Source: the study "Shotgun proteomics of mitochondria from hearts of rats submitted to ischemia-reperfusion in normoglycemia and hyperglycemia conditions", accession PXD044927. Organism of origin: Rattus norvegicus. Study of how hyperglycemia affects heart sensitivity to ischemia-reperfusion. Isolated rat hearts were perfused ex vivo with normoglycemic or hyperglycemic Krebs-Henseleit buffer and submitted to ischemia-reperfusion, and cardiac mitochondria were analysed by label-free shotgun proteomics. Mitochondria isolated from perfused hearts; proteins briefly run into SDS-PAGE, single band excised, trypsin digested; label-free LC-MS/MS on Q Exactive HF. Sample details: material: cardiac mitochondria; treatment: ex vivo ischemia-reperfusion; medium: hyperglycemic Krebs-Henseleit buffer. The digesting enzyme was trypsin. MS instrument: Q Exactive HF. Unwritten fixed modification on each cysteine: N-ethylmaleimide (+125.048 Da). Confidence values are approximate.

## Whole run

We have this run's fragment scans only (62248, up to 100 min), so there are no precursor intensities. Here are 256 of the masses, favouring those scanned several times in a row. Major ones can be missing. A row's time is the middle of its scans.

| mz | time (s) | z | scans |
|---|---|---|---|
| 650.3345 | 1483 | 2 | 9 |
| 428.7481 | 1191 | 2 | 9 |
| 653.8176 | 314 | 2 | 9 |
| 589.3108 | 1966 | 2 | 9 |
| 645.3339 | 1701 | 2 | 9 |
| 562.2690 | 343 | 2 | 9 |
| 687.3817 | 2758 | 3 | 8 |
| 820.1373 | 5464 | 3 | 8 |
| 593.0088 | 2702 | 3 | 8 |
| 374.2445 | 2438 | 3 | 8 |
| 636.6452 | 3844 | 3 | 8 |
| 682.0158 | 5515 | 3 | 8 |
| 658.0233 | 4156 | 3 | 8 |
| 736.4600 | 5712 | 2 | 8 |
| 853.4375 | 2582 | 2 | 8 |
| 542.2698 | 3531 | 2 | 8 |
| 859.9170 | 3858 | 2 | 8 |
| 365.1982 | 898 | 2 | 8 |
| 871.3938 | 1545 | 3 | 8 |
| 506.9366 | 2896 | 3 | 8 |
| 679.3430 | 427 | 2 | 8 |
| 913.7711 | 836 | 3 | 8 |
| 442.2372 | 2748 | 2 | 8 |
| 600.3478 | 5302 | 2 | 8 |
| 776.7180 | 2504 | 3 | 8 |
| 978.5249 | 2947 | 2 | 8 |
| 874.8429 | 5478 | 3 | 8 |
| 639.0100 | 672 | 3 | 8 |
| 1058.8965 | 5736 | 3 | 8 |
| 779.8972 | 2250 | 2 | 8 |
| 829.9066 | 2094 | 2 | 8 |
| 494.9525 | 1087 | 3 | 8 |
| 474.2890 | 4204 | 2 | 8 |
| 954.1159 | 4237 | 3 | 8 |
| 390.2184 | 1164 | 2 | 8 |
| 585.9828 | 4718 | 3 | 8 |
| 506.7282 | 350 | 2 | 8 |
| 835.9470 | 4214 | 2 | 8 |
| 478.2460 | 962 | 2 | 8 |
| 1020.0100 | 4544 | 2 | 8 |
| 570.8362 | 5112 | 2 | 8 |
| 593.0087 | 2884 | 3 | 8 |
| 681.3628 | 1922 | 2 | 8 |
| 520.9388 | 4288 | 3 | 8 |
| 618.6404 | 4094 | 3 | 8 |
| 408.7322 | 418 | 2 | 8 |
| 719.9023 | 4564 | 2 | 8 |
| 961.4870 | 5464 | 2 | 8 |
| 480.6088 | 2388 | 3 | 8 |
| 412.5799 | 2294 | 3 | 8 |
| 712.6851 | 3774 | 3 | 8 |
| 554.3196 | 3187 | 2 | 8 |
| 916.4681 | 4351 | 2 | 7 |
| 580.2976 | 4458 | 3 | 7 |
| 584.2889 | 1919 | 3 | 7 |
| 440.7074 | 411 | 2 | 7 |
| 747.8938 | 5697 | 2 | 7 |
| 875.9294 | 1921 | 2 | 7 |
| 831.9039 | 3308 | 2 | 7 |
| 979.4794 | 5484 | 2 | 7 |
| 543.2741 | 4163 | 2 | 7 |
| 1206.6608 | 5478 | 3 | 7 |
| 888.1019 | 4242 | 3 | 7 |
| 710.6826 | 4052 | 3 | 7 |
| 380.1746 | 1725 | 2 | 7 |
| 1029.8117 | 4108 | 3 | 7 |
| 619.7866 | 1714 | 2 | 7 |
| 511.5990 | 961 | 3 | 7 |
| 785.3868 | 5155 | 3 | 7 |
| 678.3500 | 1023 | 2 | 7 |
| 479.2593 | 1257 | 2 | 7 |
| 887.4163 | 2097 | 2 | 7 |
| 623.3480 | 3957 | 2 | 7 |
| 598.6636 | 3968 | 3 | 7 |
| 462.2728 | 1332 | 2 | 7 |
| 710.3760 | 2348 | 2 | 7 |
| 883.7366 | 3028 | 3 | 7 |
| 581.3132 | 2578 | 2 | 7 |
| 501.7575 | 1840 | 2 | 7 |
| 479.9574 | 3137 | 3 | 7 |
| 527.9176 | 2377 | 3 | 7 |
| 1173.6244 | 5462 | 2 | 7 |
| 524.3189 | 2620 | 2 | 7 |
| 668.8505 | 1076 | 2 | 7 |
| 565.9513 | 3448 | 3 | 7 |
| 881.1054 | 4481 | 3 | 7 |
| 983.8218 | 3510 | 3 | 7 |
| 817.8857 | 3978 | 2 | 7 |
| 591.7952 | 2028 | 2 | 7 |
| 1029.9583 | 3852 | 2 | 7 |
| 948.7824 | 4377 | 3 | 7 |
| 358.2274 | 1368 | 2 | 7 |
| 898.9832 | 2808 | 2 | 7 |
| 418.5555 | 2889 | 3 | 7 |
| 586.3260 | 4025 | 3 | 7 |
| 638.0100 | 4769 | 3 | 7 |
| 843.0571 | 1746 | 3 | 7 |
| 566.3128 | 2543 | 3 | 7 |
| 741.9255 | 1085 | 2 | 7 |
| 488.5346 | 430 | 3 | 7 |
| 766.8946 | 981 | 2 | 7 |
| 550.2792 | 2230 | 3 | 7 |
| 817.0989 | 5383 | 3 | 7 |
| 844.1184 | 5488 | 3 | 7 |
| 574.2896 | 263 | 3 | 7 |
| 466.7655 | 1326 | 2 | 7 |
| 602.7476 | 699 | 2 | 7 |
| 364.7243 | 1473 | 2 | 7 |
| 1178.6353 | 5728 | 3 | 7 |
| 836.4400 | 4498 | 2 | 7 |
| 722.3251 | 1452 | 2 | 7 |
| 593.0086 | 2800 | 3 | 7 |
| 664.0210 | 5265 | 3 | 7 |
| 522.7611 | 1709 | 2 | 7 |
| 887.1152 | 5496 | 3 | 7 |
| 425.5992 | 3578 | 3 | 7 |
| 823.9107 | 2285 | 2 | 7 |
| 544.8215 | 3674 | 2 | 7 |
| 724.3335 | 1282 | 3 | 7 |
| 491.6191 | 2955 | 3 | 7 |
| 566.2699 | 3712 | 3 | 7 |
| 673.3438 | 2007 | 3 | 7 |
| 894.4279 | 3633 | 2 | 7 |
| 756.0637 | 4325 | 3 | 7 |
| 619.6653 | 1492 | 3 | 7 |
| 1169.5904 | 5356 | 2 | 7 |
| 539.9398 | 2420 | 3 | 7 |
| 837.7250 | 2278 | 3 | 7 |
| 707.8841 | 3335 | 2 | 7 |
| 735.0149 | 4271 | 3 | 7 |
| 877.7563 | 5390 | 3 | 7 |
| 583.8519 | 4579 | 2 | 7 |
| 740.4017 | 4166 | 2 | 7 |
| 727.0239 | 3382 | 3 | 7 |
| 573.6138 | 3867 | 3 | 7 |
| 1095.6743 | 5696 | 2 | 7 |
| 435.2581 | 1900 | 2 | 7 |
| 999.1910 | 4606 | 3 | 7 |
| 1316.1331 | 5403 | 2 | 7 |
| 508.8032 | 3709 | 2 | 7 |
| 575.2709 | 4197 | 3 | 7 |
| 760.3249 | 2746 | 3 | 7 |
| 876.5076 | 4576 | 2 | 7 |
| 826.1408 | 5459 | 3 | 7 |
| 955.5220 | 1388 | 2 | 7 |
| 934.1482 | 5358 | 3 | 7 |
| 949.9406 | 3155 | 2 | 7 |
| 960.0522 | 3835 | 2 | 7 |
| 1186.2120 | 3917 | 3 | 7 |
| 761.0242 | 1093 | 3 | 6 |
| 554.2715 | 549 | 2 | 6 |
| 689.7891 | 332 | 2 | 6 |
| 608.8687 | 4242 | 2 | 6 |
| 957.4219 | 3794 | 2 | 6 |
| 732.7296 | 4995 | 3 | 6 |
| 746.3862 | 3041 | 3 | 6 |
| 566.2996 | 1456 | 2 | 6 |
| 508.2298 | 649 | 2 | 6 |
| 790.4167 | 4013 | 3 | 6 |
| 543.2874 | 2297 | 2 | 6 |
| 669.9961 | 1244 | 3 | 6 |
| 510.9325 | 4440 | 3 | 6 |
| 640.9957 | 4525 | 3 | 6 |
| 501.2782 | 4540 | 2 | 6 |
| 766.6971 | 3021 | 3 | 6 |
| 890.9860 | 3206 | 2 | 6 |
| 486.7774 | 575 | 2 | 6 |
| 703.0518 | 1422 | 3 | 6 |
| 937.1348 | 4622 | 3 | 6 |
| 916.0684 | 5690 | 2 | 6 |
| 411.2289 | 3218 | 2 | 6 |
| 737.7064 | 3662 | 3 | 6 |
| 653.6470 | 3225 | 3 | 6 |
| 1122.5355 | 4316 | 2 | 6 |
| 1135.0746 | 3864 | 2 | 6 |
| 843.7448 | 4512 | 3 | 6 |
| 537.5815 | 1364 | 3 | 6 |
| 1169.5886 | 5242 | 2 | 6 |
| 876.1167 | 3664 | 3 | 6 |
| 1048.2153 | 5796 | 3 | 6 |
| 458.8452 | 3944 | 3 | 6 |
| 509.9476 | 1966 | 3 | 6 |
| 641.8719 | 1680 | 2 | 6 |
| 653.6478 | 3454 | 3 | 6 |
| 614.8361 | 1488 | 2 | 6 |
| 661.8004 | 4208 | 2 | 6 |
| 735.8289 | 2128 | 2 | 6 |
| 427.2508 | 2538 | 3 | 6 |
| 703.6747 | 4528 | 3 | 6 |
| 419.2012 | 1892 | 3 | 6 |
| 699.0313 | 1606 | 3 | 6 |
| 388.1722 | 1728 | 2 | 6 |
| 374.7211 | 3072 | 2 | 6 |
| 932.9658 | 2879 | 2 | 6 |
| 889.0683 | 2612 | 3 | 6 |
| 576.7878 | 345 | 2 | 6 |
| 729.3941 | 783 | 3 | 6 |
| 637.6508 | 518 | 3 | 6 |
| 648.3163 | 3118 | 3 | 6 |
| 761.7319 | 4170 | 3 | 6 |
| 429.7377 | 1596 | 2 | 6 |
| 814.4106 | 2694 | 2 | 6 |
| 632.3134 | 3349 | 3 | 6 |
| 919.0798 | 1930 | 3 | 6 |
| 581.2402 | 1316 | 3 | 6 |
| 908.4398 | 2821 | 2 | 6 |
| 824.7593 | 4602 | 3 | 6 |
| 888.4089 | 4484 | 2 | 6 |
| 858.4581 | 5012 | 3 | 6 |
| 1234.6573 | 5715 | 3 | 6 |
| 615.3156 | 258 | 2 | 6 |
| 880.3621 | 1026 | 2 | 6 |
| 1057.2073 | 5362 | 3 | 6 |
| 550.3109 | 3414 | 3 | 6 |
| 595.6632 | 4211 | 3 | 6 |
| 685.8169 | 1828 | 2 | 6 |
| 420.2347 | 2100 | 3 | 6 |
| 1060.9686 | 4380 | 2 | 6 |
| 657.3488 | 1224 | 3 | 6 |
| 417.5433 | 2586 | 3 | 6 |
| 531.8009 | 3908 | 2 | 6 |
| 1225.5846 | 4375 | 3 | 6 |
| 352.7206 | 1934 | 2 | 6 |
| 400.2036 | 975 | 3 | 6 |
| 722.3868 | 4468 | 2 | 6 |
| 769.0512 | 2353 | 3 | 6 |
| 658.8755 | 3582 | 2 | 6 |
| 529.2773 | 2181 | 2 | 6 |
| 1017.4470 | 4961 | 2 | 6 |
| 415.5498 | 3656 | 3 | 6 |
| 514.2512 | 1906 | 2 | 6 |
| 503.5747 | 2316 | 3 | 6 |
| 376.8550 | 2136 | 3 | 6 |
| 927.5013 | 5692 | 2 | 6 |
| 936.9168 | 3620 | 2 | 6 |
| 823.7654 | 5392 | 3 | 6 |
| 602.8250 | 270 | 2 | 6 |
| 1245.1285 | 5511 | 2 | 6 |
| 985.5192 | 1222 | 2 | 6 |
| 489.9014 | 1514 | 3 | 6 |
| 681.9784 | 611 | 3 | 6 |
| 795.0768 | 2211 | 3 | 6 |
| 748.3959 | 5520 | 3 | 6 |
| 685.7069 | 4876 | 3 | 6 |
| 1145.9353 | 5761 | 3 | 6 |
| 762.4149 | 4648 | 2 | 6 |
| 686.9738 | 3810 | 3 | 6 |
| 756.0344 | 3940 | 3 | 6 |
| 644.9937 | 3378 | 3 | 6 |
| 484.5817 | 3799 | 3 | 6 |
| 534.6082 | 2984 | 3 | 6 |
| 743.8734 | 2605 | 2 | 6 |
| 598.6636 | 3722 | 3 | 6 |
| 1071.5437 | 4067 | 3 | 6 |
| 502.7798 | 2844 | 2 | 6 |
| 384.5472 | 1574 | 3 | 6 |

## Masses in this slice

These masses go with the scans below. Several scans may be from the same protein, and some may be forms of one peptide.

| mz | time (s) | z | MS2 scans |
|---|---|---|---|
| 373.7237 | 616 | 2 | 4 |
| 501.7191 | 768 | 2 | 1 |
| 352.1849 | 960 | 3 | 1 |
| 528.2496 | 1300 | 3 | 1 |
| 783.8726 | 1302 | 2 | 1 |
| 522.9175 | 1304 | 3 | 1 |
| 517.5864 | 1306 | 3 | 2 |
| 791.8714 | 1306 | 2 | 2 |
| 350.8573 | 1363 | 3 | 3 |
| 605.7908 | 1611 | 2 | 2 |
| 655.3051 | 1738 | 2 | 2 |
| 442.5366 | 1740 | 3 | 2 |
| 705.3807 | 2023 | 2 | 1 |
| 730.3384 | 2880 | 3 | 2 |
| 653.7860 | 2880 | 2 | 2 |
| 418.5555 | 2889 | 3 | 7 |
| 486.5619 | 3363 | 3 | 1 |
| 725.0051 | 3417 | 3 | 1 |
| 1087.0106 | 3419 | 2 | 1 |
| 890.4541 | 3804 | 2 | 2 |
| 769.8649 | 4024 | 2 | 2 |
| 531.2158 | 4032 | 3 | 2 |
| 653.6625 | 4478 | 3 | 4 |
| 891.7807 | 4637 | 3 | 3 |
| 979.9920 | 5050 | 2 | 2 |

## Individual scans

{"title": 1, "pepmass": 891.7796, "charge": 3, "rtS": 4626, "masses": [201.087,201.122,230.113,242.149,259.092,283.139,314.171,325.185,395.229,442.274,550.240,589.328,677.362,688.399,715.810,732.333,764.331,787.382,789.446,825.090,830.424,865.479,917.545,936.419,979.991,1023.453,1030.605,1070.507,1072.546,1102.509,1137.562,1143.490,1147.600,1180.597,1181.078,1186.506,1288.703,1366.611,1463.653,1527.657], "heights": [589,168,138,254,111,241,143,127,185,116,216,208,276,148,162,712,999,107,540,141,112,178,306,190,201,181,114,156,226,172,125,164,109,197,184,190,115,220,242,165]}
Candidates, best first:
1) AELSEGKCAELEEELKTVTNNLK | 90%
Protein: Tropomyosin alpha-1 chain (Tpm1, P04692)
Peak identities:
* 201.087 = b2
* 314.171 = b3
* 395.229 = y7^2
* 589.328 = y5
* 688.399 = y6
* 789.446 = y7
* 825.090 = y21^3
* 917.545 = y8
* 979.991 = y16^2
* 1072.546 = y18^2
* 1143.490 = b10
* 1180.597 = y20^2
* 1288.703 = y11
Probable second peptide in the scan: LQTQPPSLPGQPPM(ox)YSGTIDCFR [z=3] - b2 242.149, y3 550.240, b8 865.479, y7 936.419, y8 1023.453, y12 1527.657

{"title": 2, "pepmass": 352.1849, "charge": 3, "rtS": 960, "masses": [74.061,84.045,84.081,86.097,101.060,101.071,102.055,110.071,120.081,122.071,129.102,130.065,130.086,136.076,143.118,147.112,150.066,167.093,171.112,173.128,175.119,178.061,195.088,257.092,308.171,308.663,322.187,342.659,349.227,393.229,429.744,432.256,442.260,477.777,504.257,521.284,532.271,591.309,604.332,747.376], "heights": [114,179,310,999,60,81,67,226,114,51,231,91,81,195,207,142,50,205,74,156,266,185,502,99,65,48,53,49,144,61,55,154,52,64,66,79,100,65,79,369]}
Candidates, best first:
1) IGHPEQAFR | 99%
Protein: Mitochondrial intermediate peptidase (Mipep, Q01992)
Peak identities:
* 84.045 = immonium E-H2O
* 86.097 = immonium L/I
* 101.071 = immonium Q
* 102.055 = immonium E
* 110.071 = immonium H
* 120.081 = immonium F
* 143.118 = a2
* 167.093 = int. GH-CO
* 171.112 = b2
* 175.119 = y1
* 195.088 = int. GH
* 308.171 = b3
* 322.187 = y2
* 504.257 = y4-NH3
* 521.284 = y4
* 747.376 = y6

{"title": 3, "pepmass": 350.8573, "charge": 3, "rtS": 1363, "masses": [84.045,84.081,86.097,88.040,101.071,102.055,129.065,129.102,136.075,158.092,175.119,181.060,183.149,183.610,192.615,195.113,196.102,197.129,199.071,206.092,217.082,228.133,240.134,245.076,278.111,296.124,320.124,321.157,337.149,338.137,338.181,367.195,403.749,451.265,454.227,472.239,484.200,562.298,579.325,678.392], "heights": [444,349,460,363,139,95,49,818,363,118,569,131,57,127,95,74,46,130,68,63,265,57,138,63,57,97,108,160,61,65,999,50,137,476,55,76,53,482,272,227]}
Candidates, best first:
1) DEKVQLYR | 99%
Protein: Cytochrome c oxidase subunit 4 isoform 1, mitochondrial (Cox4i1, P10888)
Peak identities:
* 84.045 = immonium E-H2O
* 84.081 = immonium K-NH3
* 86.097 = immonium L/I
* 88.040 = a1
* 101.071 = immonium Q
* 102.055 = immonium E
* 136.075 = immonium Y
* 158.092 = y1-NH3
* 175.119 = y1
* 217.082 = a2
* 228.133 = int. VQ
* 245.076 = b2
* 321.157 = y2-NH3
* 338.181 = y2
* 403.749 = y6^2
* 451.265 = y3
* 454.227 = b4-H2O
* 472.239 = b4
* 562.298 = y4-NH3
* 579.325 = y4
* 678.392 = y5

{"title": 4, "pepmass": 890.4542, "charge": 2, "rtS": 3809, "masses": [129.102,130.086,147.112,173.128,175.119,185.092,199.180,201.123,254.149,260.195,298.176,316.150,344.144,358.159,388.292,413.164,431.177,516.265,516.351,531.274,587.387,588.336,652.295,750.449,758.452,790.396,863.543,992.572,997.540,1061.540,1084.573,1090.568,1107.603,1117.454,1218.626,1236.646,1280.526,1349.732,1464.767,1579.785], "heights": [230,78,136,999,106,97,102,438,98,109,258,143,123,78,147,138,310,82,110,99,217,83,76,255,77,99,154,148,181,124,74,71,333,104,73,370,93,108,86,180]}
Candidates, best first:
1) SIDDLEDELYAQKLK | 99%
Protein: Tropomyosin alpha-1 chain (Tpm1, P04692)
Peak identities:
* 129.102 = y1-H2O
* 130.086 = y1-NH3
* 147.112 = y1
* 173.128 = a2
* 201.123 = b2
* 260.195 = y2
* 316.150 = b3
* 344.144 = int. IDD
* 358.159 = int. DLE
* 388.292 = y3
* 413.164 = b4-H2O
* 431.177 = b4
* 516.351 = y4
* 587.387 = y5
* 750.449 = y6
* 790.396 = y13^2
* 992.572 = y8
* 1090.568 = y9-NH3
* 1107.603 = y9
* 1218.626 = y10-H2O
* 1236.646 = y10
* 1349.732 = y11
* 1464.767 = y12
* 1579.785 = y13

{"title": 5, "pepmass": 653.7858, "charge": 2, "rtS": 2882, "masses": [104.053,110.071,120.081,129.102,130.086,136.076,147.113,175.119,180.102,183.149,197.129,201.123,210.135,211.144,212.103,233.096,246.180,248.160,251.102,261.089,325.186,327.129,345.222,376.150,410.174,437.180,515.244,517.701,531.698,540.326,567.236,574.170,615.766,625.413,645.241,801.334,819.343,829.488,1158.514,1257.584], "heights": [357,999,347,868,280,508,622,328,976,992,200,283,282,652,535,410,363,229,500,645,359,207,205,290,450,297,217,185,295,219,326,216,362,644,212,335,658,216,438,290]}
Candidates, best first:
1) DYPLPDVAHVK, carrying an iron(III) ion in place of three protons (+52.911 Da) at an undetermined site | 40%
Protein: Cytochrome c oxidase subunit 4 isoform 1, mitochondrial (Cox4i1, P10888), if the peptide is right
Peak identities:
* 110.071 = immonium H
* 129.102 = y1-H2O
* 130.086 = y1-NH3
* 136.076 = immonium Y
* 147.113 = y1
* 246.180 = y2
* 251.102 = a2
* 261.089 = b2-H2O
* 376.150 = b3

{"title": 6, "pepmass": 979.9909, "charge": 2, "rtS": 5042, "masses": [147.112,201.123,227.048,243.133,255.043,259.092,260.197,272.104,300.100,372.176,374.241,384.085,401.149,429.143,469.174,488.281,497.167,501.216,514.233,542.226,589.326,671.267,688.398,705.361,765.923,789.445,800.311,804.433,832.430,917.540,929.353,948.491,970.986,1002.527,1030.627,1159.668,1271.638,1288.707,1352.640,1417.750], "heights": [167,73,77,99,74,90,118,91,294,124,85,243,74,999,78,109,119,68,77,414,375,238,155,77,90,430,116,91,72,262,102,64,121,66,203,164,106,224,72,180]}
Against scan 1, the neutral mass is about 714.35 Da lighter. Shared peaks include scan 1's y5, y6, y7, y8 and y11. Shifted by that mass: scan 1's b10 to 429.143 (b3 here).
Candidates, best first:
1) CAELEEELKTVTNNLK | 99%
Protein: Tropomyosin alpha-1 chain (Tpm1, P04692)
Peak identities:
* 147.112 = y1
* 201.123 = int. TV
* 243.133 = int. EL
* 259.092 = int. EE
* 260.197 = y2
* 272.104 = a2
* 300.100 = b2
* 372.176 = int. ELE
* 374.241 = y3
* 401.149 = a3
* 429.143 = b3
* 488.281 = y4
* 501.216 = int. ELEE
* 514.233 = a4
* 542.226 = b4
* 589.326 = y5
* 671.267 = b5
* 688.398 = y6
* 765.923 = y13^2
* 789.445 = y7
* 800.311 = b6
* 917.540 = y8
* 929.353 = b7
* 970.986 = prec-H2O^2
* 1030.627 = y9
* 1159.668 = y10
* 1288.707 = y11
* 1352.640 = b11-H2O
* 1417.750 = y12

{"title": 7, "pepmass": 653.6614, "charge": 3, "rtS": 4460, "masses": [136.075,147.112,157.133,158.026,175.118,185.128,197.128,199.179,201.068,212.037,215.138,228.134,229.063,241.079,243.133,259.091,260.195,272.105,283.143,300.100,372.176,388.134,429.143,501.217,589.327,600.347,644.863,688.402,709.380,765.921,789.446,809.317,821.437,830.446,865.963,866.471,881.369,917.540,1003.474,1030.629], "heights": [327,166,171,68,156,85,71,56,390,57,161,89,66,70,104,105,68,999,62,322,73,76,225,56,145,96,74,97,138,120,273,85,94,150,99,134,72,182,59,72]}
Same neutral mass as scan 6, at another charge, but 10 min earlier. The peaks in common include scan 6's y1, y2, y5, y6, y7, y8, y9 and y13^2.
Candidates, best first:
1) CAELEEELKTVTNNLK | 99%
Protein: Tropomyosin alpha-1 chain (Tpm1, P04692)
Peak identities:
* 147.112 = y1
* 201.068 = a1
* 215.138 = int. EL-CO
* 228.134 = int. NL
* 243.133 = int. EL
* 259.091 = int. EE
* 260.195 = y2
* 272.105 = a2
* 300.100 = b2
* 372.176 = int. ELE
* 388.134 = int. EEE
* 429.143 = b3
* 501.217 = int. ELEE
* 589.327 = y5
* 644.863 = y11^2
* 688.402 = y6
* 709.380 = y12^2
* 765.921 = y13^2
* 789.446 = y7
* 821.437 = y14-H2O^2
* 830.446 = y14^2
* 865.963 = y15^2
* 866.471 = y15^2 M+1
* 917.540 = y8
* 1030.629 = y9

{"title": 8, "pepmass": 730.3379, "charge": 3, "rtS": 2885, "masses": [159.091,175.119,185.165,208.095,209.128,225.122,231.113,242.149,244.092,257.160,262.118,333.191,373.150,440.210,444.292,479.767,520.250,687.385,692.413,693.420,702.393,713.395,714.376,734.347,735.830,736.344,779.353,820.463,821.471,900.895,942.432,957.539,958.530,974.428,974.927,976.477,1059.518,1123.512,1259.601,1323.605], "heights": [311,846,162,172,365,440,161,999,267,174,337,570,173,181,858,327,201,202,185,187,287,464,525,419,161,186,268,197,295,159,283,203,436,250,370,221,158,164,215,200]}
Candidates, best first:
1) IQFNESFAEM(ox)NKGTNEWK | 99%
Protein: Cytochrome c oxidase subunit 4 isoform 1, mitochondrial (Cox4i1, P10888)
Peak identities:
* 159.091 = immonium W
* 225.122 = b2-NH3
* 242.149 = b2
* 333.191 = y2
* 734.347 = y6
* 735.830 = y12^2
* 779.353 = y13^2
* 900.895 = y15^2
* 942.432 = y16-CH4SO^2
* 974.428 = y16^2
* 974.927 = y16^2 M+1
* 976.477 = y8
* 1059.518 = y9-CH4SO
* 1123.512 = y9
* 1259.601 = y11-CH4SO
* 1323.605 = y11

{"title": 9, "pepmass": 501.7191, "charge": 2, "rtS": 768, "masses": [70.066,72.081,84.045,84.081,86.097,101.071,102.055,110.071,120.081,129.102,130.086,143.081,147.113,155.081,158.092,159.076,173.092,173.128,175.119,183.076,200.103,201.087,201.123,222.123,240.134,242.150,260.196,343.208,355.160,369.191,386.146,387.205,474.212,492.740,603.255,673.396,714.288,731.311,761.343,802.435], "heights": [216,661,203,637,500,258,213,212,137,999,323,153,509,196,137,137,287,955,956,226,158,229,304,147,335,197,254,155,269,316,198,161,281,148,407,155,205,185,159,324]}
Candidates, best first:
1) EAAQEACR | 99%
Protein: Mitochondrial intermediate peptidase (Mipep, Q01992)
Peak identities:
* 84.045 = immonium E-H2O
* 101.071 = immonium Q
* 102.055 = a1
* 158.092 = y1-NH3
* 173.092 = a2
* 175.119 = y1
* 183.076 = b2-H2O
* 201.087 = b2
* 386.146 = y2-NH3
* 474.212 = y3
* 603.255 = y4
* 714.288 = y5-NH3
* 731.311 = y5

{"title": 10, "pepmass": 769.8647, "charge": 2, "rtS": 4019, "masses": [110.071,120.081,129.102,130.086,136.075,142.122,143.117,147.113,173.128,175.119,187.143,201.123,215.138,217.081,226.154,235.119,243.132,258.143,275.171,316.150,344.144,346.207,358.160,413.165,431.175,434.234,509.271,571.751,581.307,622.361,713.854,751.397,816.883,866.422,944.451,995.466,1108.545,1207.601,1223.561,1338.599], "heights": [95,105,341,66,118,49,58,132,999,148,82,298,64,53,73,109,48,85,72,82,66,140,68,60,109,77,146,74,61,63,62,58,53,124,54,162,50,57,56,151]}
Compared with scan 4, this peptide measures about 241.18 Da lighter. Shared peaks include scan 4's b2, b3, b4 and y1. Moved by the same mass: that scan's y4 to 275.171 (y2 here), y5 to 346.207 (y3 here), y6 to 509.271 (y4 here), y8 to 751.397 (y6 here), y9 to 866.422 (y7 here).
Candidates, best first:
1) SIDDLEDELYAQK | 99%
Protein: Tropomyosin alpha-1 chain (Tpm1, P04692)
Peak identities:
* 129.102 = y1-H2O
* 130.086 = y1-NH3
* 136.075 = immonium Y
* 147.113 = y1
* 173.128 = a2
* 201.123 = b2
* 215.138 = int. LE-CO
* 243.132 = int. LE
* 258.143 = y2-NH3
* 275.171 = y2
* 316.150 = b3
* 344.144 = int. IDD
* 346.207 = y3
* 358.160 = int. DLE
* 413.165 = b4-H2O
* 431.175 = b4
* 509.271 = y4
* 751.397 = y6
* 866.422 = y7
* 995.466 = y8
* 1108.545 = y9
* 1338.599 = y11

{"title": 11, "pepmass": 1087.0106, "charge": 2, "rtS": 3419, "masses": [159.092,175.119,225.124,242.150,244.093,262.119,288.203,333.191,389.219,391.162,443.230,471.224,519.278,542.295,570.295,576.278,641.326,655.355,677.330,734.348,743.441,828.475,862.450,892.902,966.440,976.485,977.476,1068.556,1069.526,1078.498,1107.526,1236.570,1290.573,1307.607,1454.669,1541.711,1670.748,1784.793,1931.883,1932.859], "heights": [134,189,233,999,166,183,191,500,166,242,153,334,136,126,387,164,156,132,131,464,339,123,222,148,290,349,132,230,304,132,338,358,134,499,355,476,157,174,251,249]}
Compared with scan 8, this peptide measures about 15.99 Da lighter. Shared peaks include scan 8's b2, y2, y6 and y8. Shifted by that mass, divided by the ion's charge: that scan's y9 to 1107.526, y11 to 1307.607, y15^2 to 892.902, y16^2 to 966.440.
Candidates, best first:
1) IQFNESFAEMNKGTNEWK | 90%
Protein: Cytochrome c oxidase subunit 4 isoform 1, mitochondrial (Cox4i1, P10888)
Peak identities:
* 159.092 = immonium W
* 225.124 = b2-NH3
* 242.150 = b2
* 244.093 = int. NE
* 262.119 = int. FN
* 333.191 = y2
* 389.219 = b3
* 391.162 = int. FNE
* 576.278 = y4
* 677.330 = y5
* 734.348 = y6
* 862.450 = y7
* 892.902 = y15^2
* 966.440 = y16^2
* 976.485 = y8
* 1078.498 = prec-NH3^2
* 1107.526 = y9
* 1236.570 = y10
* 1290.573 = y11-NH3
* 1307.607 = y11
* 1454.669 = y12
* 1541.711 = y13
* 1670.748 = y14
* 1784.793 = y15

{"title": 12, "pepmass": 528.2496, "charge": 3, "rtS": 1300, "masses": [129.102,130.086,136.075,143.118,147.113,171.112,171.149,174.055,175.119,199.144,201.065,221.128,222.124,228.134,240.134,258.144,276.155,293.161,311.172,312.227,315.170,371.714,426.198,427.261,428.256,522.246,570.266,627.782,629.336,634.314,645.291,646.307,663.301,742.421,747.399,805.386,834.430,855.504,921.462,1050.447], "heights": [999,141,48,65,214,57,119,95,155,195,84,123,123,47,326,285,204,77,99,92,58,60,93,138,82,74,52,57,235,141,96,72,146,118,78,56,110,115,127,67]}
Candidates, best first:
1) EKADW(diox)SSLSRDEK | 90%
Protein: Cytochrome c oxidase subunit 4 isoform 1, mitochondrial (Cox4i1, P10888)
Peak identities:
* 129.102 = y1-H2O
* 130.086 = y1-NH3
* 147.113 = y1
* 240.134 = b2-H2O
* 258.144 = b2
* 276.155 = y2
* 311.172 = b3-H2O
* 426.198 = b4-H2O
* 522.246 = prec-H2O^3
* 570.266 = y9^2
* 627.782 = y10^2
* 634.314 = y5
* 645.291 = b11-H2O^2
* 663.301 = y11^2
* 747.399 = y6
* 834.430 = y7
* 921.462 = y8

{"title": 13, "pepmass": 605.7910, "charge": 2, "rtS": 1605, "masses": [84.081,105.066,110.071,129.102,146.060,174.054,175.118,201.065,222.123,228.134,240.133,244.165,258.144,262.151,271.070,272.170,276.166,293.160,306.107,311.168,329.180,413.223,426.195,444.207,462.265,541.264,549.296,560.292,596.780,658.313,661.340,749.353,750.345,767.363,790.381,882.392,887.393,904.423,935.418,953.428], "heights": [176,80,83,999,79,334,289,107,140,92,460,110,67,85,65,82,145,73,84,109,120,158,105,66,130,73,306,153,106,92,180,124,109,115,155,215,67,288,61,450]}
Against scan 12, the neutral mass is about 372.16 Da lighter. Recurring here: scan 12's b2. Moved by the same mass: that scan's y5 to 262.151 (y2 here), y7 to 462.265 (y4 here), y8 to 549.296 (y5 here).
Candidates, best first:
1) EKADW(diox)SSLSR | 90%
Protein: Cytochrome c oxidase subunit 4 isoform 1, mitochondrial (Cox4i1, P10888)
Peak identities:
* 84.081 = immonium K-NH3
* 175.118 = y1
* 240.133 = b2-H2O
* 258.144 = b2
* 262.151 = y2
* 306.107 = int. W(diox)S
* 311.168 = b3-H2O
* 329.180 = b3
* 426.195 = b4-H2O
* 444.207 = b4
* 462.265 = y4
* 541.264 = y9^2
* 549.296 = y5
* 596.780 = prec-H2O^2
* 749.353 = y6-H2O
* 750.345 = y6-NH3
* 767.363 = y6
* 882.392 = y7
* 935.418 = y8-H2O
* 953.428 = y8

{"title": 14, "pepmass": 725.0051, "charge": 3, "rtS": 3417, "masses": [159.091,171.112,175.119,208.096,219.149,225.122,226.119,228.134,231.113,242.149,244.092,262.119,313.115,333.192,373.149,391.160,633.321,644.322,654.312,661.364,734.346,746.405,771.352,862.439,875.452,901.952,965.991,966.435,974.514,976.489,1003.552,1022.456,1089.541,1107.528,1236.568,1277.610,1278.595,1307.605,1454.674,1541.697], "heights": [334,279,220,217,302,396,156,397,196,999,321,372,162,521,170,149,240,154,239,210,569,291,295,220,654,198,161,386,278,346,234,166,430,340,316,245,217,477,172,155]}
The same neutral mass as scan 11, at another charge and at about the same time. Shared peaks include that scan's y7, y8, y9, y10, y11, y12, y13 and y16^2.
Candidates, best first:
1) IQFNESFAEMNKGTNEWK | 99%
Protein: Cytochrome c oxidase subunit 4 isoform 1, mitochondrial (Cox4i1, P10888)
Peak identities:
* 159.091 = immonium W
* 225.122 = b2-NH3
* 242.149 = b2
* 244.092 = int. NE
* 262.119 = int. FN
* 333.192 = y2
* 373.149 = int. FNE-H2O
* 391.160 = int. FNE
* 654.312 = y11^2
* 734.346 = y6
* 771.352 = y13^2
* 862.439 = y7
* 966.435 = y16^2
* 976.489 = y8
* 1107.528 = y9
* 1236.568 = y10
* 1307.605 = y11
* 1454.674 = y12
* 1541.697 = y13

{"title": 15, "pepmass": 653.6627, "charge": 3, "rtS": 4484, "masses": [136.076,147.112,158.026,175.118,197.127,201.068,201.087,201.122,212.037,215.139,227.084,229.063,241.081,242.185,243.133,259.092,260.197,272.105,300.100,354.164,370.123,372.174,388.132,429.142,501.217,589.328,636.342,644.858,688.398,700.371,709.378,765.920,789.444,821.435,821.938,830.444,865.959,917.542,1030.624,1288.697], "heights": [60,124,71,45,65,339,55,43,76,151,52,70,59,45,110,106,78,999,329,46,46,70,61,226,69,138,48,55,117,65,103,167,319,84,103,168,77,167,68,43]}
Same neutral mass as scan 6, at another charge, but 9 min earlier. The peaks in common include that scan's y2, y5, y6, y7, y8, y9, y11 and y13^2.
Candidates, best first:
1) CAELEEELKTVTNNLK | 99%
Protein: Tropomyosin alpha-1 chain (Tpm1, P04692)
Peak identities:
* 147.112 = y1
* 201.068 = a1
* 201.087 = int. AE
* 201.122 = int. TV
* 215.139 = int. EL-CO
* 241.081 = int. EE-H2O
* 242.185 = y2-H2O
* 243.133 = int. EL
* 259.092 = int. EE
* 260.197 = y2
* 272.105 = a2
* 300.100 = b2
* 354.164 = int. ELE-H2O
* 370.123 = int. EEE-H2O
* 372.174 = int. ELE
* 388.132 = int. EEE
* 429.142 = b3
* 501.217 = int. ELEE
* 589.328 = y5
* 636.342 = y11-NH3^2
* 644.858 = y11^2
* 688.398 = y6
* 700.371 = y12-H2O^2
* 709.378 = y12^2
* 765.920 = y13^2
* 789.444 = y7
* 821.435 = y14-H2O^2
* 821.938 = y14-H2O^2 M+1
* 830.444 = y14^2
* 865.959 = y15^2
* 917.542 = y8
* 1030.624 = y9
* 1288.697 = y11

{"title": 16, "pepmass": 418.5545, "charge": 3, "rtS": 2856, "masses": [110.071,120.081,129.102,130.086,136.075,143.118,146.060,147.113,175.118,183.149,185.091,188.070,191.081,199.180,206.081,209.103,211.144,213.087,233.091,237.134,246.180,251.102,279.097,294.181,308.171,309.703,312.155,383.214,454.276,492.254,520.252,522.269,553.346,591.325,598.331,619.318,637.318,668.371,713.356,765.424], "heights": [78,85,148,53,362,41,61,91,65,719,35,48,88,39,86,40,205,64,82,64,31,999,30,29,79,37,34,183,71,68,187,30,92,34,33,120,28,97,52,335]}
Candidates, best first:
1) DYPLPDVAHVK | 99%
Protein: Cytochrome c oxidase subunit 4 isoform 1, mitochondrial (Cox4i1, P10888)
Peak identities:
* 110.071 = immonium H
* 129.102 = y1-H2O
* 130.086 = y1-NH3
* 136.075 = immonium Y
* 147.113 = y1
* 183.149 = int. PL-CO
* 185.091 = int. PD-CO
* 209.103 = int. AH
* 211.144 = int. PL
* 213.087 = int. PD
* 237.134 = int. HV
* 246.180 = y2
* 251.102 = a2
* 279.097 = b2
* 308.171 = int. VAH
* 312.155 = int. PDV
* 383.214 = y7^2
* 454.276 = y4
* 520.252 = int. PDVAH
* 553.346 = y5
* 619.318 = int. PDVAHV
* 668.371 = y6
* 765.424 = y7

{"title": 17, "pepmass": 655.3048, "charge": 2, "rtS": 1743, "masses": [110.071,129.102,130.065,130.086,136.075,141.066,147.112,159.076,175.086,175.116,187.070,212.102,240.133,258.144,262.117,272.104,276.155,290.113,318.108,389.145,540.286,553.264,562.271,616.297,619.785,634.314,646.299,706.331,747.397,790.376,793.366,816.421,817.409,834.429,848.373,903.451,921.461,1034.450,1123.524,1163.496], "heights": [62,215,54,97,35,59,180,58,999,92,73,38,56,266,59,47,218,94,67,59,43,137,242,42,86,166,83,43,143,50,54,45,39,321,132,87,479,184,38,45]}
Relative to scan 12, this peptide measures about 273.13 Da lighter. The peaks in common include that scan's y1, y2, y5, y6, y7 and y8.
Candidates, best first:
1) ADW(ox)SSLSRDEK | 90%
Protein: Cytochrome c oxidase subunit 4 isoform 1, mitochondrial (Cox4i1, P10888)
Peak identities:
* 129.102 = y1-H2O
* 130.086 = y1-NH3
* 147.112 = y1
* 159.076 = a2
* 187.070 = b2
* 258.144 = y2-H2O
* 262.117 = int. W(ox)S-CO
* 272.104 = int. W(ox)S-H2O
* 276.155 = y2
* 290.113 = int. W(ox)S
* 318.108 = int. DW(ox)
* 389.145 = b3
* 553.264 = y9-H2O^2
* 562.271 = y9^2
* 616.297 = y5-H2O
* 619.785 = y10^2
* 634.314 = y5
* 646.299 = prec-H2O^2
* 747.397 = y6
* 816.421 = y7-H2O
* 817.409 = y7-NH3
* 834.429 = y7
* 903.451 = y8-H2O
* 921.461 = y8
* 1034.450 = b9
* 1123.524 = y9
* 1163.496 = b10

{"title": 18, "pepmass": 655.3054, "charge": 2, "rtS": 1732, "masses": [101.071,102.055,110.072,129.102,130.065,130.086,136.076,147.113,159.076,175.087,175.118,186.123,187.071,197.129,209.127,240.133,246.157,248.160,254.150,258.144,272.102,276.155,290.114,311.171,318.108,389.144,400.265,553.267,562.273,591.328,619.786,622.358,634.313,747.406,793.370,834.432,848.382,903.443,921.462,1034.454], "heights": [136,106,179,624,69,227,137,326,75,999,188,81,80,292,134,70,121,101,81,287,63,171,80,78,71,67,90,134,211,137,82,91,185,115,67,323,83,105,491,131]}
The same precursor as scan 17 and at about the same time. Shared peaks include that scan's y1, y2, y5, y6, y7, y8, y9^2 and y10^2.
Candidates, best first:
1) ADW(ox)SSLSRDEK | 90%
Protein: Cytochrome c oxidase subunit 4 isoform 1, mitochondrial (Cox4i1, P10888)
Peak identities:
* 102.055 = immonium E
* 129.102 = y1-H2O
* 130.086 = y1-NH3
* 147.113 = y1
* 159.076 = a2
* 187.071 = b2
* 258.144 = y2-H2O
* 272.102 = int. W(ox)S-H2O
* 276.155 = y2
* 290.114 = int. W(ox)S
* 318.108 = int. DW(ox)
* 389.144 = b3
* 553.267 = y9-H2O^2
* 562.273 = y9^2
* 619.786 = y10^2
* 634.313 = y5
* 747.406 = y6
* 834.432 = y7
* 903.443 = y8-H2O
* 921.462 = y8
* 1034.454 = b9

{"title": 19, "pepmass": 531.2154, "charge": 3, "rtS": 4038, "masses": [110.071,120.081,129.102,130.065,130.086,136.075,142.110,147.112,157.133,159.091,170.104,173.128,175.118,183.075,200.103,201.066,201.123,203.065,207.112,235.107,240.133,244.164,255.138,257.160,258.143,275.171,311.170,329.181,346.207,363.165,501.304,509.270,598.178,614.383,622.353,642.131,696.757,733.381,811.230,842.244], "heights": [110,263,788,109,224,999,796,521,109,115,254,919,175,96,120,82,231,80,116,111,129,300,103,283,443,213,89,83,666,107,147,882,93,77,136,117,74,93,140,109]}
Relative to scan 10, the neutral mass is about 52.91 Da heavier. Shared peaks include that scan's b2, y1, y2, y3 and y4.
Candidates, best first:
1) SIDDLEDELYAQK plus an iron(III) ion in place of three protons (+52.911 Da), site not determined | 90%
Protein: Tropomyosin alpha-1 chain (Tpm1, P04692)
Peak identities:
* 129.102 = y1-H2O
* 130.086 = y1-NH3
* 136.075 = immonium Y
* 147.112 = y1
* 173.128 = a2
* 200.103 = int. AQ
* 201.123 = b2
* 207.112 = int. YA-CO
* 235.107 = int. YA
* 255.138 = y4^2
* 257.160 = y2-H2O
* 258.143 = y2-NH3
* 275.171 = y2
* 329.181 = y3-NH3
* 346.207 = y3
* 363.165 = int. YAQ
* 509.270 = y4
* 622.353 = y5
* 733.381 = y6-H2O

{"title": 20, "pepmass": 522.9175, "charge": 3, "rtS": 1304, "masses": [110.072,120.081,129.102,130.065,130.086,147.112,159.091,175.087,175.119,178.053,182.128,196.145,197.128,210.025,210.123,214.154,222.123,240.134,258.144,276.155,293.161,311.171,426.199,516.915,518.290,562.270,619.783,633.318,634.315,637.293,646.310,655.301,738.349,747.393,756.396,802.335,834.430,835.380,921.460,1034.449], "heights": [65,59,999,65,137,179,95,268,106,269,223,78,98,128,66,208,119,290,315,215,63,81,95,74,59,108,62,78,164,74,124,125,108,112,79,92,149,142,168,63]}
Against scan 18, this peptide measures about 257.13 Da heavier. The peaks in common include that scan's y1, y2, y5, y6, y7, y8, y9^2 and y10^2.
Candidates, best first:
1) EKADW(ox)SSLSRDEK | 90%
Protein: Cytochrome c oxidase subunit 4 isoform 1, mitochondrial (Cox4i1, P10888)
Peak identities:
* 129.102 = y1-H2O
* 130.086 = y1-NH3
* 147.112 = y1
* 159.091 = immonium W
* 240.134 = b2-H2O
* 258.144 = b2
* 276.155 = y2
* 311.171 = b3-H2O
* 426.199 = b4-H2O
* 516.915 = prec-H2O^3
* 562.270 = y9^2
* 619.783 = y10^2
* 634.315 = y5
* 637.293 = b11-H2O^2
* 655.301 = y11^2
* 747.393 = y6
* 802.335 = b7-H2O
* 834.430 = y7
* 921.460 = y8

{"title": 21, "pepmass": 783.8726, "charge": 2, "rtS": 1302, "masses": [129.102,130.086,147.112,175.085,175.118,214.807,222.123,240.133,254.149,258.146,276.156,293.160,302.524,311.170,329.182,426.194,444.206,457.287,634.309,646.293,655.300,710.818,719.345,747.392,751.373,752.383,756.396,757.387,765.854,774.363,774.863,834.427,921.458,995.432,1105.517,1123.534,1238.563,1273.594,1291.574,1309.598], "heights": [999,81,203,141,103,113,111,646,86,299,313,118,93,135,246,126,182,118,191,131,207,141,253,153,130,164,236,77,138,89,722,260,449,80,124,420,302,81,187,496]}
Same neutral mass as scan 20, at another charge and at about the same time. Shared peaks include scan 20's b2, y1, y2, y5, y6, y7, y8 and y11^2.
Candidates, best first:
1) EKADW(ox)SSLSRDEK | 90%
Protein: Cytochrome c oxidase subunit 4 isoform 1, mitochondrial (Cox4i1, P10888)
Peak identities:
* 129.102 = y1-H2O
* 130.086 = y1-NH3
* 147.112 = y1
* 240.133 = b2-H2O
* 258.146 = b2
* 276.156 = y2
* 311.170 = b3-H2O
* 329.182 = b3
* 426.194 = b4-H2O
* 444.206 = b4
* 634.309 = y5
* 646.293 = b5
* 655.300 = y11^2
* 710.818 = b12^2
* 719.345 = y12^2
* 747.392 = y6
* 774.863 = prec-H2O^2
* 834.427 = y7
* 921.458 = y8
* 1105.517 = y9-H2O
* 1123.534 = y9
* 1238.563 = y10
* 1273.594 = b11-H2O
* 1291.574 = b11
* 1309.598 = y11

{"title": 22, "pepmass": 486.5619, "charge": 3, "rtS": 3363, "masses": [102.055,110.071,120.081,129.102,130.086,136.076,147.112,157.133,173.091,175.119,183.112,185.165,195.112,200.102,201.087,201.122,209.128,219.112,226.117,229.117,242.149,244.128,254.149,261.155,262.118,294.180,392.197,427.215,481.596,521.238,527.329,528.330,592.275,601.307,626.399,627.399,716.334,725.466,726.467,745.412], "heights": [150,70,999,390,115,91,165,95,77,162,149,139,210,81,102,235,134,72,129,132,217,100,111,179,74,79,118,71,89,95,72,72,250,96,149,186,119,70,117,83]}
Compared with scan 14, this peptide measures about 715.33 Da lighter. The peaks in common include that scan's b2. Moved by the same mass: scan 14's y7 to 147.112 (y1 here), y8 to 261.155 (y2 here), y9 to 392.197 (y3 here), y10 to 521.238 (y4 here), y11 to 592.275 (y5 here).
Candidates, best first:
1) IQFNESFAEMNK | 99%
Protein: Cytochrome c oxidase subunit 4 isoform 1, mitochondrial (Cox4i1, P10888)
Peak identities:
* 102.055 = immonium E
* 120.081 = immonium F
* 129.102 = y1-H2O
* 130.086 = y1-NH3
* 147.112 = y1
* 242.149 = b2
* 244.128 = y2-NH3
* 261.155 = y2
* 392.197 = y3
* 521.238 = y4
* 592.275 = y5

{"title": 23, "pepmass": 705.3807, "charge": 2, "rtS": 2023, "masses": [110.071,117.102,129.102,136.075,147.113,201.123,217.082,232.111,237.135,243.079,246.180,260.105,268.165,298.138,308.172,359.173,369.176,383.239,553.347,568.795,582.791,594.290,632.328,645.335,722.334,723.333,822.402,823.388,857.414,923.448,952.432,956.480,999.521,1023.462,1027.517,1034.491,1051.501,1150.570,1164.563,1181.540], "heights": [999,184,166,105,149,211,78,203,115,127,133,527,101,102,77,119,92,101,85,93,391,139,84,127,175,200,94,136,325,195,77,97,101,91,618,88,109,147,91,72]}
Compared with scan 16, this peptide measures about 156.11 Da heavier. Recurring here: scan 16's y1, y2 and y5.
Candidates, best first:
1) RDYPLPDVAHVK | 99%
Protein: Cytochrome c oxidase subunit 4 isoform 1, mitochondrial (Cox4i1, P10888)
Peak identities:
* 110.071 = immonium H
* 129.102 = y1-H2O
* 136.075 = immonium Y
* 147.113 = y1
* 237.135 = int. HV
* 246.180 = y2
* 308.172 = int. VAH
* 383.239 = y3
* 553.347 = y5
* 582.791 = b10^2
* 632.328 = b11^2
* 645.335 = b5
* 857.414 = b7
* 956.480 = b8
* 999.521 = a9
* 1027.517 = b9
* 1164.563 = b10

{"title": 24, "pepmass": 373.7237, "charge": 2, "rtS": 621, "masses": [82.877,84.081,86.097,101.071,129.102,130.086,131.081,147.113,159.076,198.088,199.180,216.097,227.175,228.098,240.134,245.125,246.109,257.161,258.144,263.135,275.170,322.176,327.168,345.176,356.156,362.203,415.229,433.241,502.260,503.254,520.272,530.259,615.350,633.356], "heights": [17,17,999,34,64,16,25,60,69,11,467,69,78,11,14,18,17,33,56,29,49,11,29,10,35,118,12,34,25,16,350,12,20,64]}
Candidates, best first:
1) LLSASQK | 99%
Protein: Cytochrome c oxidase subunit 4 isoform 1, mitochondrial (Cox4i1, P10888)
Peak identities:
* 84.081 = immonium K-NH3
* 86.097 = immonium L/I
* 101.071 = immonium Q
* 129.102 = y1-H2O
* 130.086 = y1-NH3
* 131.081 = int. SA-CO
* 147.113 = y1
* 159.076 = int. SA
* 198.088 = int. SQ-H2O
* 199.180 = a2
* 216.097 = int. SQ
* 227.175 = b2
* 228.098 = int. SAS-H2O
* 246.109 = int. SAS
* 257.161 = y2-H2O
* 258.144 = y2-NH3
* 275.170 = y2
* 345.176 = y3-NH3
* 362.203 = y3
* 415.229 = y4-H2O
* 433.241 = y4
* 502.260 = y5-H2O
* 520.272 = y5
* 615.350 = y6-H2O
* 633.356 = y6

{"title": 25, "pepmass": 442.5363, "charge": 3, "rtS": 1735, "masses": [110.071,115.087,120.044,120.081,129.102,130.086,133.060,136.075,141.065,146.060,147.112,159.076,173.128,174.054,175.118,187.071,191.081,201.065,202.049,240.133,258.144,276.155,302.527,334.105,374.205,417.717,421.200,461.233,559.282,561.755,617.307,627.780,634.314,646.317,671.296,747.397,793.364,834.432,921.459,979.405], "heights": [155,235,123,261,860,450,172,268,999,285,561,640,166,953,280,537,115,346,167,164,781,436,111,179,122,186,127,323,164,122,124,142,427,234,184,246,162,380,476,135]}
Relative to scan 12, this peptide measures about 257.14 Da lighter. Recurring here: scan 12's y1, y2, y5, y6, y7, y8 and y10^2.
Candidates, best first:
1) ADW(diox)SSLSRDEK | 90%
Protein: Cytochrome c oxidase subunit 4 isoform 1, mitochondrial (Cox4i1, P10888)
Peak identities:
* 129.102 = y1-H2O
* 130.086 = y1-NH3
* 147.112 = y1
* 159.076 = a2
* 187.071 = b2
* 258.144 = y2-H2O
* 276.155 = y2
* 334.105 = int. DW(diox)
* 374.205 = y6^2
* 417.717 = y7^2
* 461.233 = y8^2
* 561.755 = y9-NH3^2
* 627.780 = y10^2
* 634.314 = y5
* 747.397 = y6
* 834.432 = y7
* 921.459 = y8

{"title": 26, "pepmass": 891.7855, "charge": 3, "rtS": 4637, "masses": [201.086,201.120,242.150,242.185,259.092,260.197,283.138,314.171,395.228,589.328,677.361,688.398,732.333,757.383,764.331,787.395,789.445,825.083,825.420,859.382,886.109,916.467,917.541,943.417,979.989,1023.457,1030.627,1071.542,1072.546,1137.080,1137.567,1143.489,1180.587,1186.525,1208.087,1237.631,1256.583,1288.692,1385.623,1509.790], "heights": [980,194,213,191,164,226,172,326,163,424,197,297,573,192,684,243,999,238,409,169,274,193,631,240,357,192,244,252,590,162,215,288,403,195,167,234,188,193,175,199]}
Same precursor as scan 1 and at about the same time. The peaks in common include scan 1's y6, y7, y7^2, y8, y16^2, y18^2, y20^2 and y21^3.
Candidates, best first:
1) AELSEGKCAELEEELKTVTNNLK | 99%
Protein: Tropomyosin alpha-1 chain (Tpm1, P04692)
Peak identities:
* 201.086 = b2
* 242.185 = y2-H2O
* 259.092 = int. EE
* 260.197 = y2
* 314.171 = b3
* 395.228 = y7^2
* 589.328 = y5
* 688.398 = y6
* 787.395 = y20^3
* 789.445 = y7
* 825.083 = y21^3
* 825.420 = y21^3 M+1
* 886.109 = prec-NH3^3
* 917.541 = y8
* 943.417 = b8
* 979.989 = y16^2
* 1030.627 = y9
* 1072.546 = y18^2
* 1143.489 = b10
* 1180.587 = y20^2
* 1256.583 = b11
* 1385.623 = b12

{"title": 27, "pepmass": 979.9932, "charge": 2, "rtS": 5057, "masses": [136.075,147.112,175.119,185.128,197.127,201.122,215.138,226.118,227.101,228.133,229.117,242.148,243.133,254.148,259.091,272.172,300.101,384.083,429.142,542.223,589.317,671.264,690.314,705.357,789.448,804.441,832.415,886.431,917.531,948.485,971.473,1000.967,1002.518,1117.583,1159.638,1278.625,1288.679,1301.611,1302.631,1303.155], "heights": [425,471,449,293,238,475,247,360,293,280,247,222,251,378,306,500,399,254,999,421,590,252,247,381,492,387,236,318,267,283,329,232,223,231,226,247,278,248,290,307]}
The same precursor as scan 6 and at about the same time. The peaks in common include that scan's b2, b3, b4, b5, y1, y7 and y8.
Candidates, best first:
1) CAELEEELKTVTNNLK | 90%
Protein: Tropomyosin alpha-1 chain (Tpm1, P04692)
Peak identities:
* 147.112 = y1
* 300.101 = b2
* 429.142 = b3
* 542.223 = b4
* 671.264 = b5
* 789.448 = y7
* 917.531 = y8
* 971.473 = prec-NH3^2

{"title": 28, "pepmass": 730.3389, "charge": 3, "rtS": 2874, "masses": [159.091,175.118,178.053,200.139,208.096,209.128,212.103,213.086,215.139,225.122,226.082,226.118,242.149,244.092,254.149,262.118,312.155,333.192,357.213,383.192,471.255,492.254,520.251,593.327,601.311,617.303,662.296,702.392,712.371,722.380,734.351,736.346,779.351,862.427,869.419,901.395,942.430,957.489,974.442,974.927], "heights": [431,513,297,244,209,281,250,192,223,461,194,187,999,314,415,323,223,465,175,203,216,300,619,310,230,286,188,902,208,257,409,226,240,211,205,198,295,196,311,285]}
The same precursor as scan 8 and at about the same time. The peaks in common include that scan's b2, y2, y6, y13^2 and y16^2.
Candidates, best first:
1) IQFNESFAEM(ox)NKGTNEWK | 90%
Protein: Cytochrome c oxidase subunit 4 isoform 1, mitochondrial (Cox4i1, P10888)
Peak identities:
* 159.091 = immonium W
* 225.122 = b2-NH3
* 242.149 = b2
* 333.192 = y2
* 662.296 = y11^2
* 734.351 = y6
* 779.351 = y13^2
* 862.427 = y7
* 942.430 = y16-CH4SO^2
* 974.442 = y16^2

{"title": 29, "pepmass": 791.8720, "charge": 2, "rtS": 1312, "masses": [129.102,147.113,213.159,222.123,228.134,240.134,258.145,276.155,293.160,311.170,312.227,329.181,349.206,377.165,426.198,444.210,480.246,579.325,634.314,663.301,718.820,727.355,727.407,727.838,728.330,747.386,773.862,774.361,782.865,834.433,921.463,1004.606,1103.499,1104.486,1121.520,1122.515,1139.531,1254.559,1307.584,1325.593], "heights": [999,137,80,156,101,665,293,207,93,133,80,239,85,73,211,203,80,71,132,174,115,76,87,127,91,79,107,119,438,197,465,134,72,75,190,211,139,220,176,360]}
Same neutral mass as scan 12, at another charge and at about the same time. The peaks in common include that scan's b2, y1, y2, y5, y7, y8 and y11^2.
Candidates, best first:
1) EKADW(diox)SSLSRDEK | 90%
Protein: Cytochrome c oxidase subunit 4 isoform 1, mitochondrial (Cox4i1, P10888)
Peak identities:
* 129.102 = y1-H2O
* 147.113 = y1
* 240.134 = b2-H2O
* 258.145 = b2
* 276.155 = y2
* 311.170 = b3-H2O
* 329.181 = b3
* 426.198 = b4-H2O
* 444.210 = b4
* 634.314 = y5
* 663.301 = y11^2
* 718.820 = b12^2
* 727.355 = y12^2
* 782.865 = prec-H2O^2
* 834.433 = y7
* 921.463 = y8
* 1121.520 = y9-H2O
* 1122.515 = y9-NH3
* 1139.531 = y9
* 1254.559 = y10
* 1307.584 = b11
* 1325.593 = y11

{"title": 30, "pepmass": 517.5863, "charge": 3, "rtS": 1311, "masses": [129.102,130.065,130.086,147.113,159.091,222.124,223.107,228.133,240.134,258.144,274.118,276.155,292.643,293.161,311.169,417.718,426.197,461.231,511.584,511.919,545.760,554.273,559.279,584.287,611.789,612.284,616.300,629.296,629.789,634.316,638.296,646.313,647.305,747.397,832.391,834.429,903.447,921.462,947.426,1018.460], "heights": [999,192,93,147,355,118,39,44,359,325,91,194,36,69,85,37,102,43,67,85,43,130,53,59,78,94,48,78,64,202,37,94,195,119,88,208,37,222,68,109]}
Compared with scan 21, this peptide measures about 15.99 Da lighter. The peaks in common include that scan's b2, y1, y2, y5, y6, y7 and y8. Shifted by that mass, divided by the ion's charge: scan 21's y11^2 to 647.305.
Candidates, best first:
1) EKADWSSLSRDEK | 99%
Protein: Cytochrome c oxidase subunit 4 isoform 1, mitochondrial (Cox4i1, P10888)
Peak identities:
* 129.102 = y1-H2O
* 130.086 = y1-NH3
* 147.113 = y1
* 159.091 = immonium W
* 240.134 = b2-H2O
* 258.144 = b2
* 274.118 = int. WS
* 276.155 = y2
* 311.169 = b3-H2O
* 417.718 = y7^2
* 426.197 = b4-H2O
* 461.231 = y8^2
* 511.584 = prec-H2O^3
* 511.919 = prec-H2O^3 M+1
* 545.760 = y9-NH3^2
* 554.273 = y9^2
* 611.789 = y10^2
* 616.300 = y5-H2O
* 629.296 = b11-H2O^2
* 629.789 = b11-NH3^2
* 634.316 = y5
* 638.296 = b11^2
* 647.305 = y11^2
* 747.397 = y6
* 834.429 = y7
* 903.447 = y8-H2O
* 921.462 = y8

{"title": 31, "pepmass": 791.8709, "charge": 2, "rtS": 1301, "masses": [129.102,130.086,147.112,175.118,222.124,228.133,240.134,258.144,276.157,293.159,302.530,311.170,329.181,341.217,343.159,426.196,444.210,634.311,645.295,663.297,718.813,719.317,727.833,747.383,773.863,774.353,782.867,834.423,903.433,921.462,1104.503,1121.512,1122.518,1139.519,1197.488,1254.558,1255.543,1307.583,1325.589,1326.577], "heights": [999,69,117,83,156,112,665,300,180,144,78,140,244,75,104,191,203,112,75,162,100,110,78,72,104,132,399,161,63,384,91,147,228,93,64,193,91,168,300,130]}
The same neutral mass as scan 12, at another charge and at about the same time. Recurring here: that scan's b2, y1, y2, y5, y7, y8 and y11^2.
Candidates, best first:
1) EKADW(diox)SSLSRDEK | 90%
Protein: Cytochrome c oxidase subunit 4 isoform 1, mitochondrial (Cox4i1, P10888)
Peak identities:
* 129.102 = y1-H2O
* 130.086 = y1-NH3
* 147.112 = y1
* 240.134 = b2-H2O
* 258.144 = b2
* 276.157 = y2
* 311.170 = b3-H2O
* 329.181 = b3
* 426.196 = b4-H2O
* 444.210 = b4
* 634.311 = y5
* 645.295 = b11-H2O^2
* 663.297 = y11^2
* 718.813 = b12^2
* 719.317 = b12^2 M+1
* 782.867 = prec-H2O^2
* 834.423 = y7
* 921.462 = y8
* 1121.512 = y9-H2O
* 1122.518 = y9-NH3
* 1139.519 = y9
* 1254.558 = y10
* 1307.583 = b11
* 1325.589 = y11

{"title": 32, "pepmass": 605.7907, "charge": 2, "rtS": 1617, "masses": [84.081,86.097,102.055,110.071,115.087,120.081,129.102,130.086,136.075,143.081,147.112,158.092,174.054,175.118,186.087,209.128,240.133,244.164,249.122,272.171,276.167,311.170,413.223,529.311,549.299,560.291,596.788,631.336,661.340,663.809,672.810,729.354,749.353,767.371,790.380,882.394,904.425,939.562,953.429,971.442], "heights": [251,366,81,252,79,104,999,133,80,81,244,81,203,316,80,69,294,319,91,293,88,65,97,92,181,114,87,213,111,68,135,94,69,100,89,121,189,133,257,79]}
Same precursor as scan 13 and at about the same time. Shared peaks include scan 13's y1, y5, y6, y7 and y8.
Candidates, best first:
1) EKADW(diox)SSLSR | 90%
Protein: Cytochrome c oxidase subunit 4 isoform 1, mitochondrial (Cox4i1, P10888)
Peak identities:
* 84.081 = immonium K-NH3
* 86.097 = immonium L/I
* 102.055 = a1
* 158.092 = y1-NH3
* 175.118 = y1
* 240.133 = b2-H2O
* 311.170 = b3-H2O
* 549.299 = y5
* 596.788 = prec-H2O^2
* 749.353 = y6-H2O
* 767.371 = y6
* 882.394 = y7
* 953.429 = y8

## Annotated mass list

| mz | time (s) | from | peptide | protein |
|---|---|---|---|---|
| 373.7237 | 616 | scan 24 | LLSASQK | Cox4i1 |
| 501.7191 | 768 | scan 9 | EAAQEACR | Mipep |
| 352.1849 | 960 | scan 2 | IGHPEQAFR | Mipep |
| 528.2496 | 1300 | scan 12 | EKADW(diox)SSLSRDEK | Cox4i1 |
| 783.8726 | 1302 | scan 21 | EKADW(ox)SSLSRDEK | Cox4i1 |
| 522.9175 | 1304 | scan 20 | EKADW(ox)SSLSRDEK | Cox4i1 |
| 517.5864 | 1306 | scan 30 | EKADWSSLSRDEK | Cox4i1 |
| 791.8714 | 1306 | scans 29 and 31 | EKADW(diox)SSLSRDEK | Cox4i1 |
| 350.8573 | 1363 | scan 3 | DEKVQLYR | Cox4i1 |
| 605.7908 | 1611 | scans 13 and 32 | EKADW(diox)SSLSR | Cox4i1 |
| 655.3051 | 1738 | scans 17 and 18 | ADW(ox)SSLSRDEK | Cox4i1 |
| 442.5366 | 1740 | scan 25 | ADW(diox)SSLSRDEK | Cox4i1 |
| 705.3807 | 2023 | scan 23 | RDYPLPDVAHVK | Cox4i1 |
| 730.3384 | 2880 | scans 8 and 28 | IQFNESFAEM(ox)NKGTNEWK | Cox4i1 |
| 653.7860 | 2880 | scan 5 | DYPLPDVAHVK with an iron(III) ion in place of three protons (+52.911 Da); the site is not settled (only a guess) | Cox4i1, if the peptide is right |
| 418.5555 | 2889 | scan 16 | DYPLPDVAHVK | Cox4i1 |
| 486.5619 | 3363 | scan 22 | IQFNESFAEMNK | Cox4i1 |
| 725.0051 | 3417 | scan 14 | IQFNESFAEMNKGTNEWK | Cox4i1 |
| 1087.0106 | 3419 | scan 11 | IQFNESFAEMNKGTNEWK | Cox4i1 |
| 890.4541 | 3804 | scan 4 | SIDDLEDELYAQKLK | Tpm1 |
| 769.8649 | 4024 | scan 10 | SIDDLEDELYAQK | Tpm1 |
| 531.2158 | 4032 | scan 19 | SIDDLEDELYAQK plus an iron(III) ion in place of three protons (+52.911 Da), site not determined | Tpm1 |
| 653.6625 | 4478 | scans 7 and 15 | CAELEEELKTVTNNLK | Tpm1 |
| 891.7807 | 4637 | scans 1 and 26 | AELSEGKCAELEEELKTVTNNLK | Tpm1 |
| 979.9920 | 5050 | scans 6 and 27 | CAELEEELKTVTNNLK | Tpm1 |

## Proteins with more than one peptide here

- Scans 1, 4, 6, 7, 10, 15, 19, 26 and 27: 4 peptides of Tropomyosin alpha-1 chain (Tpm1, P04692). These scans cover residues 183-205 and 252-266 of its 284 residues.
- Scans 2 and 9: 2 peptides of Mitochondrial intermediate peptidase (Mipep, Q01992). These scans cover residues 125-141 of its 710 residues.
- Scans 3, 8, 11, 12, 13, 14, 16, 17, 18, 20, 21, 22, 23, 24, 25, 28, 29, 30, 31 and 32: 9 peptides of Cytochrome c oxidase subunit 4 isoform 1, mitochondrial (Cox4i1, P10888). These scans cover residues 42-60 and 66-101 of its 169 residues. Scan 5 may belong here too.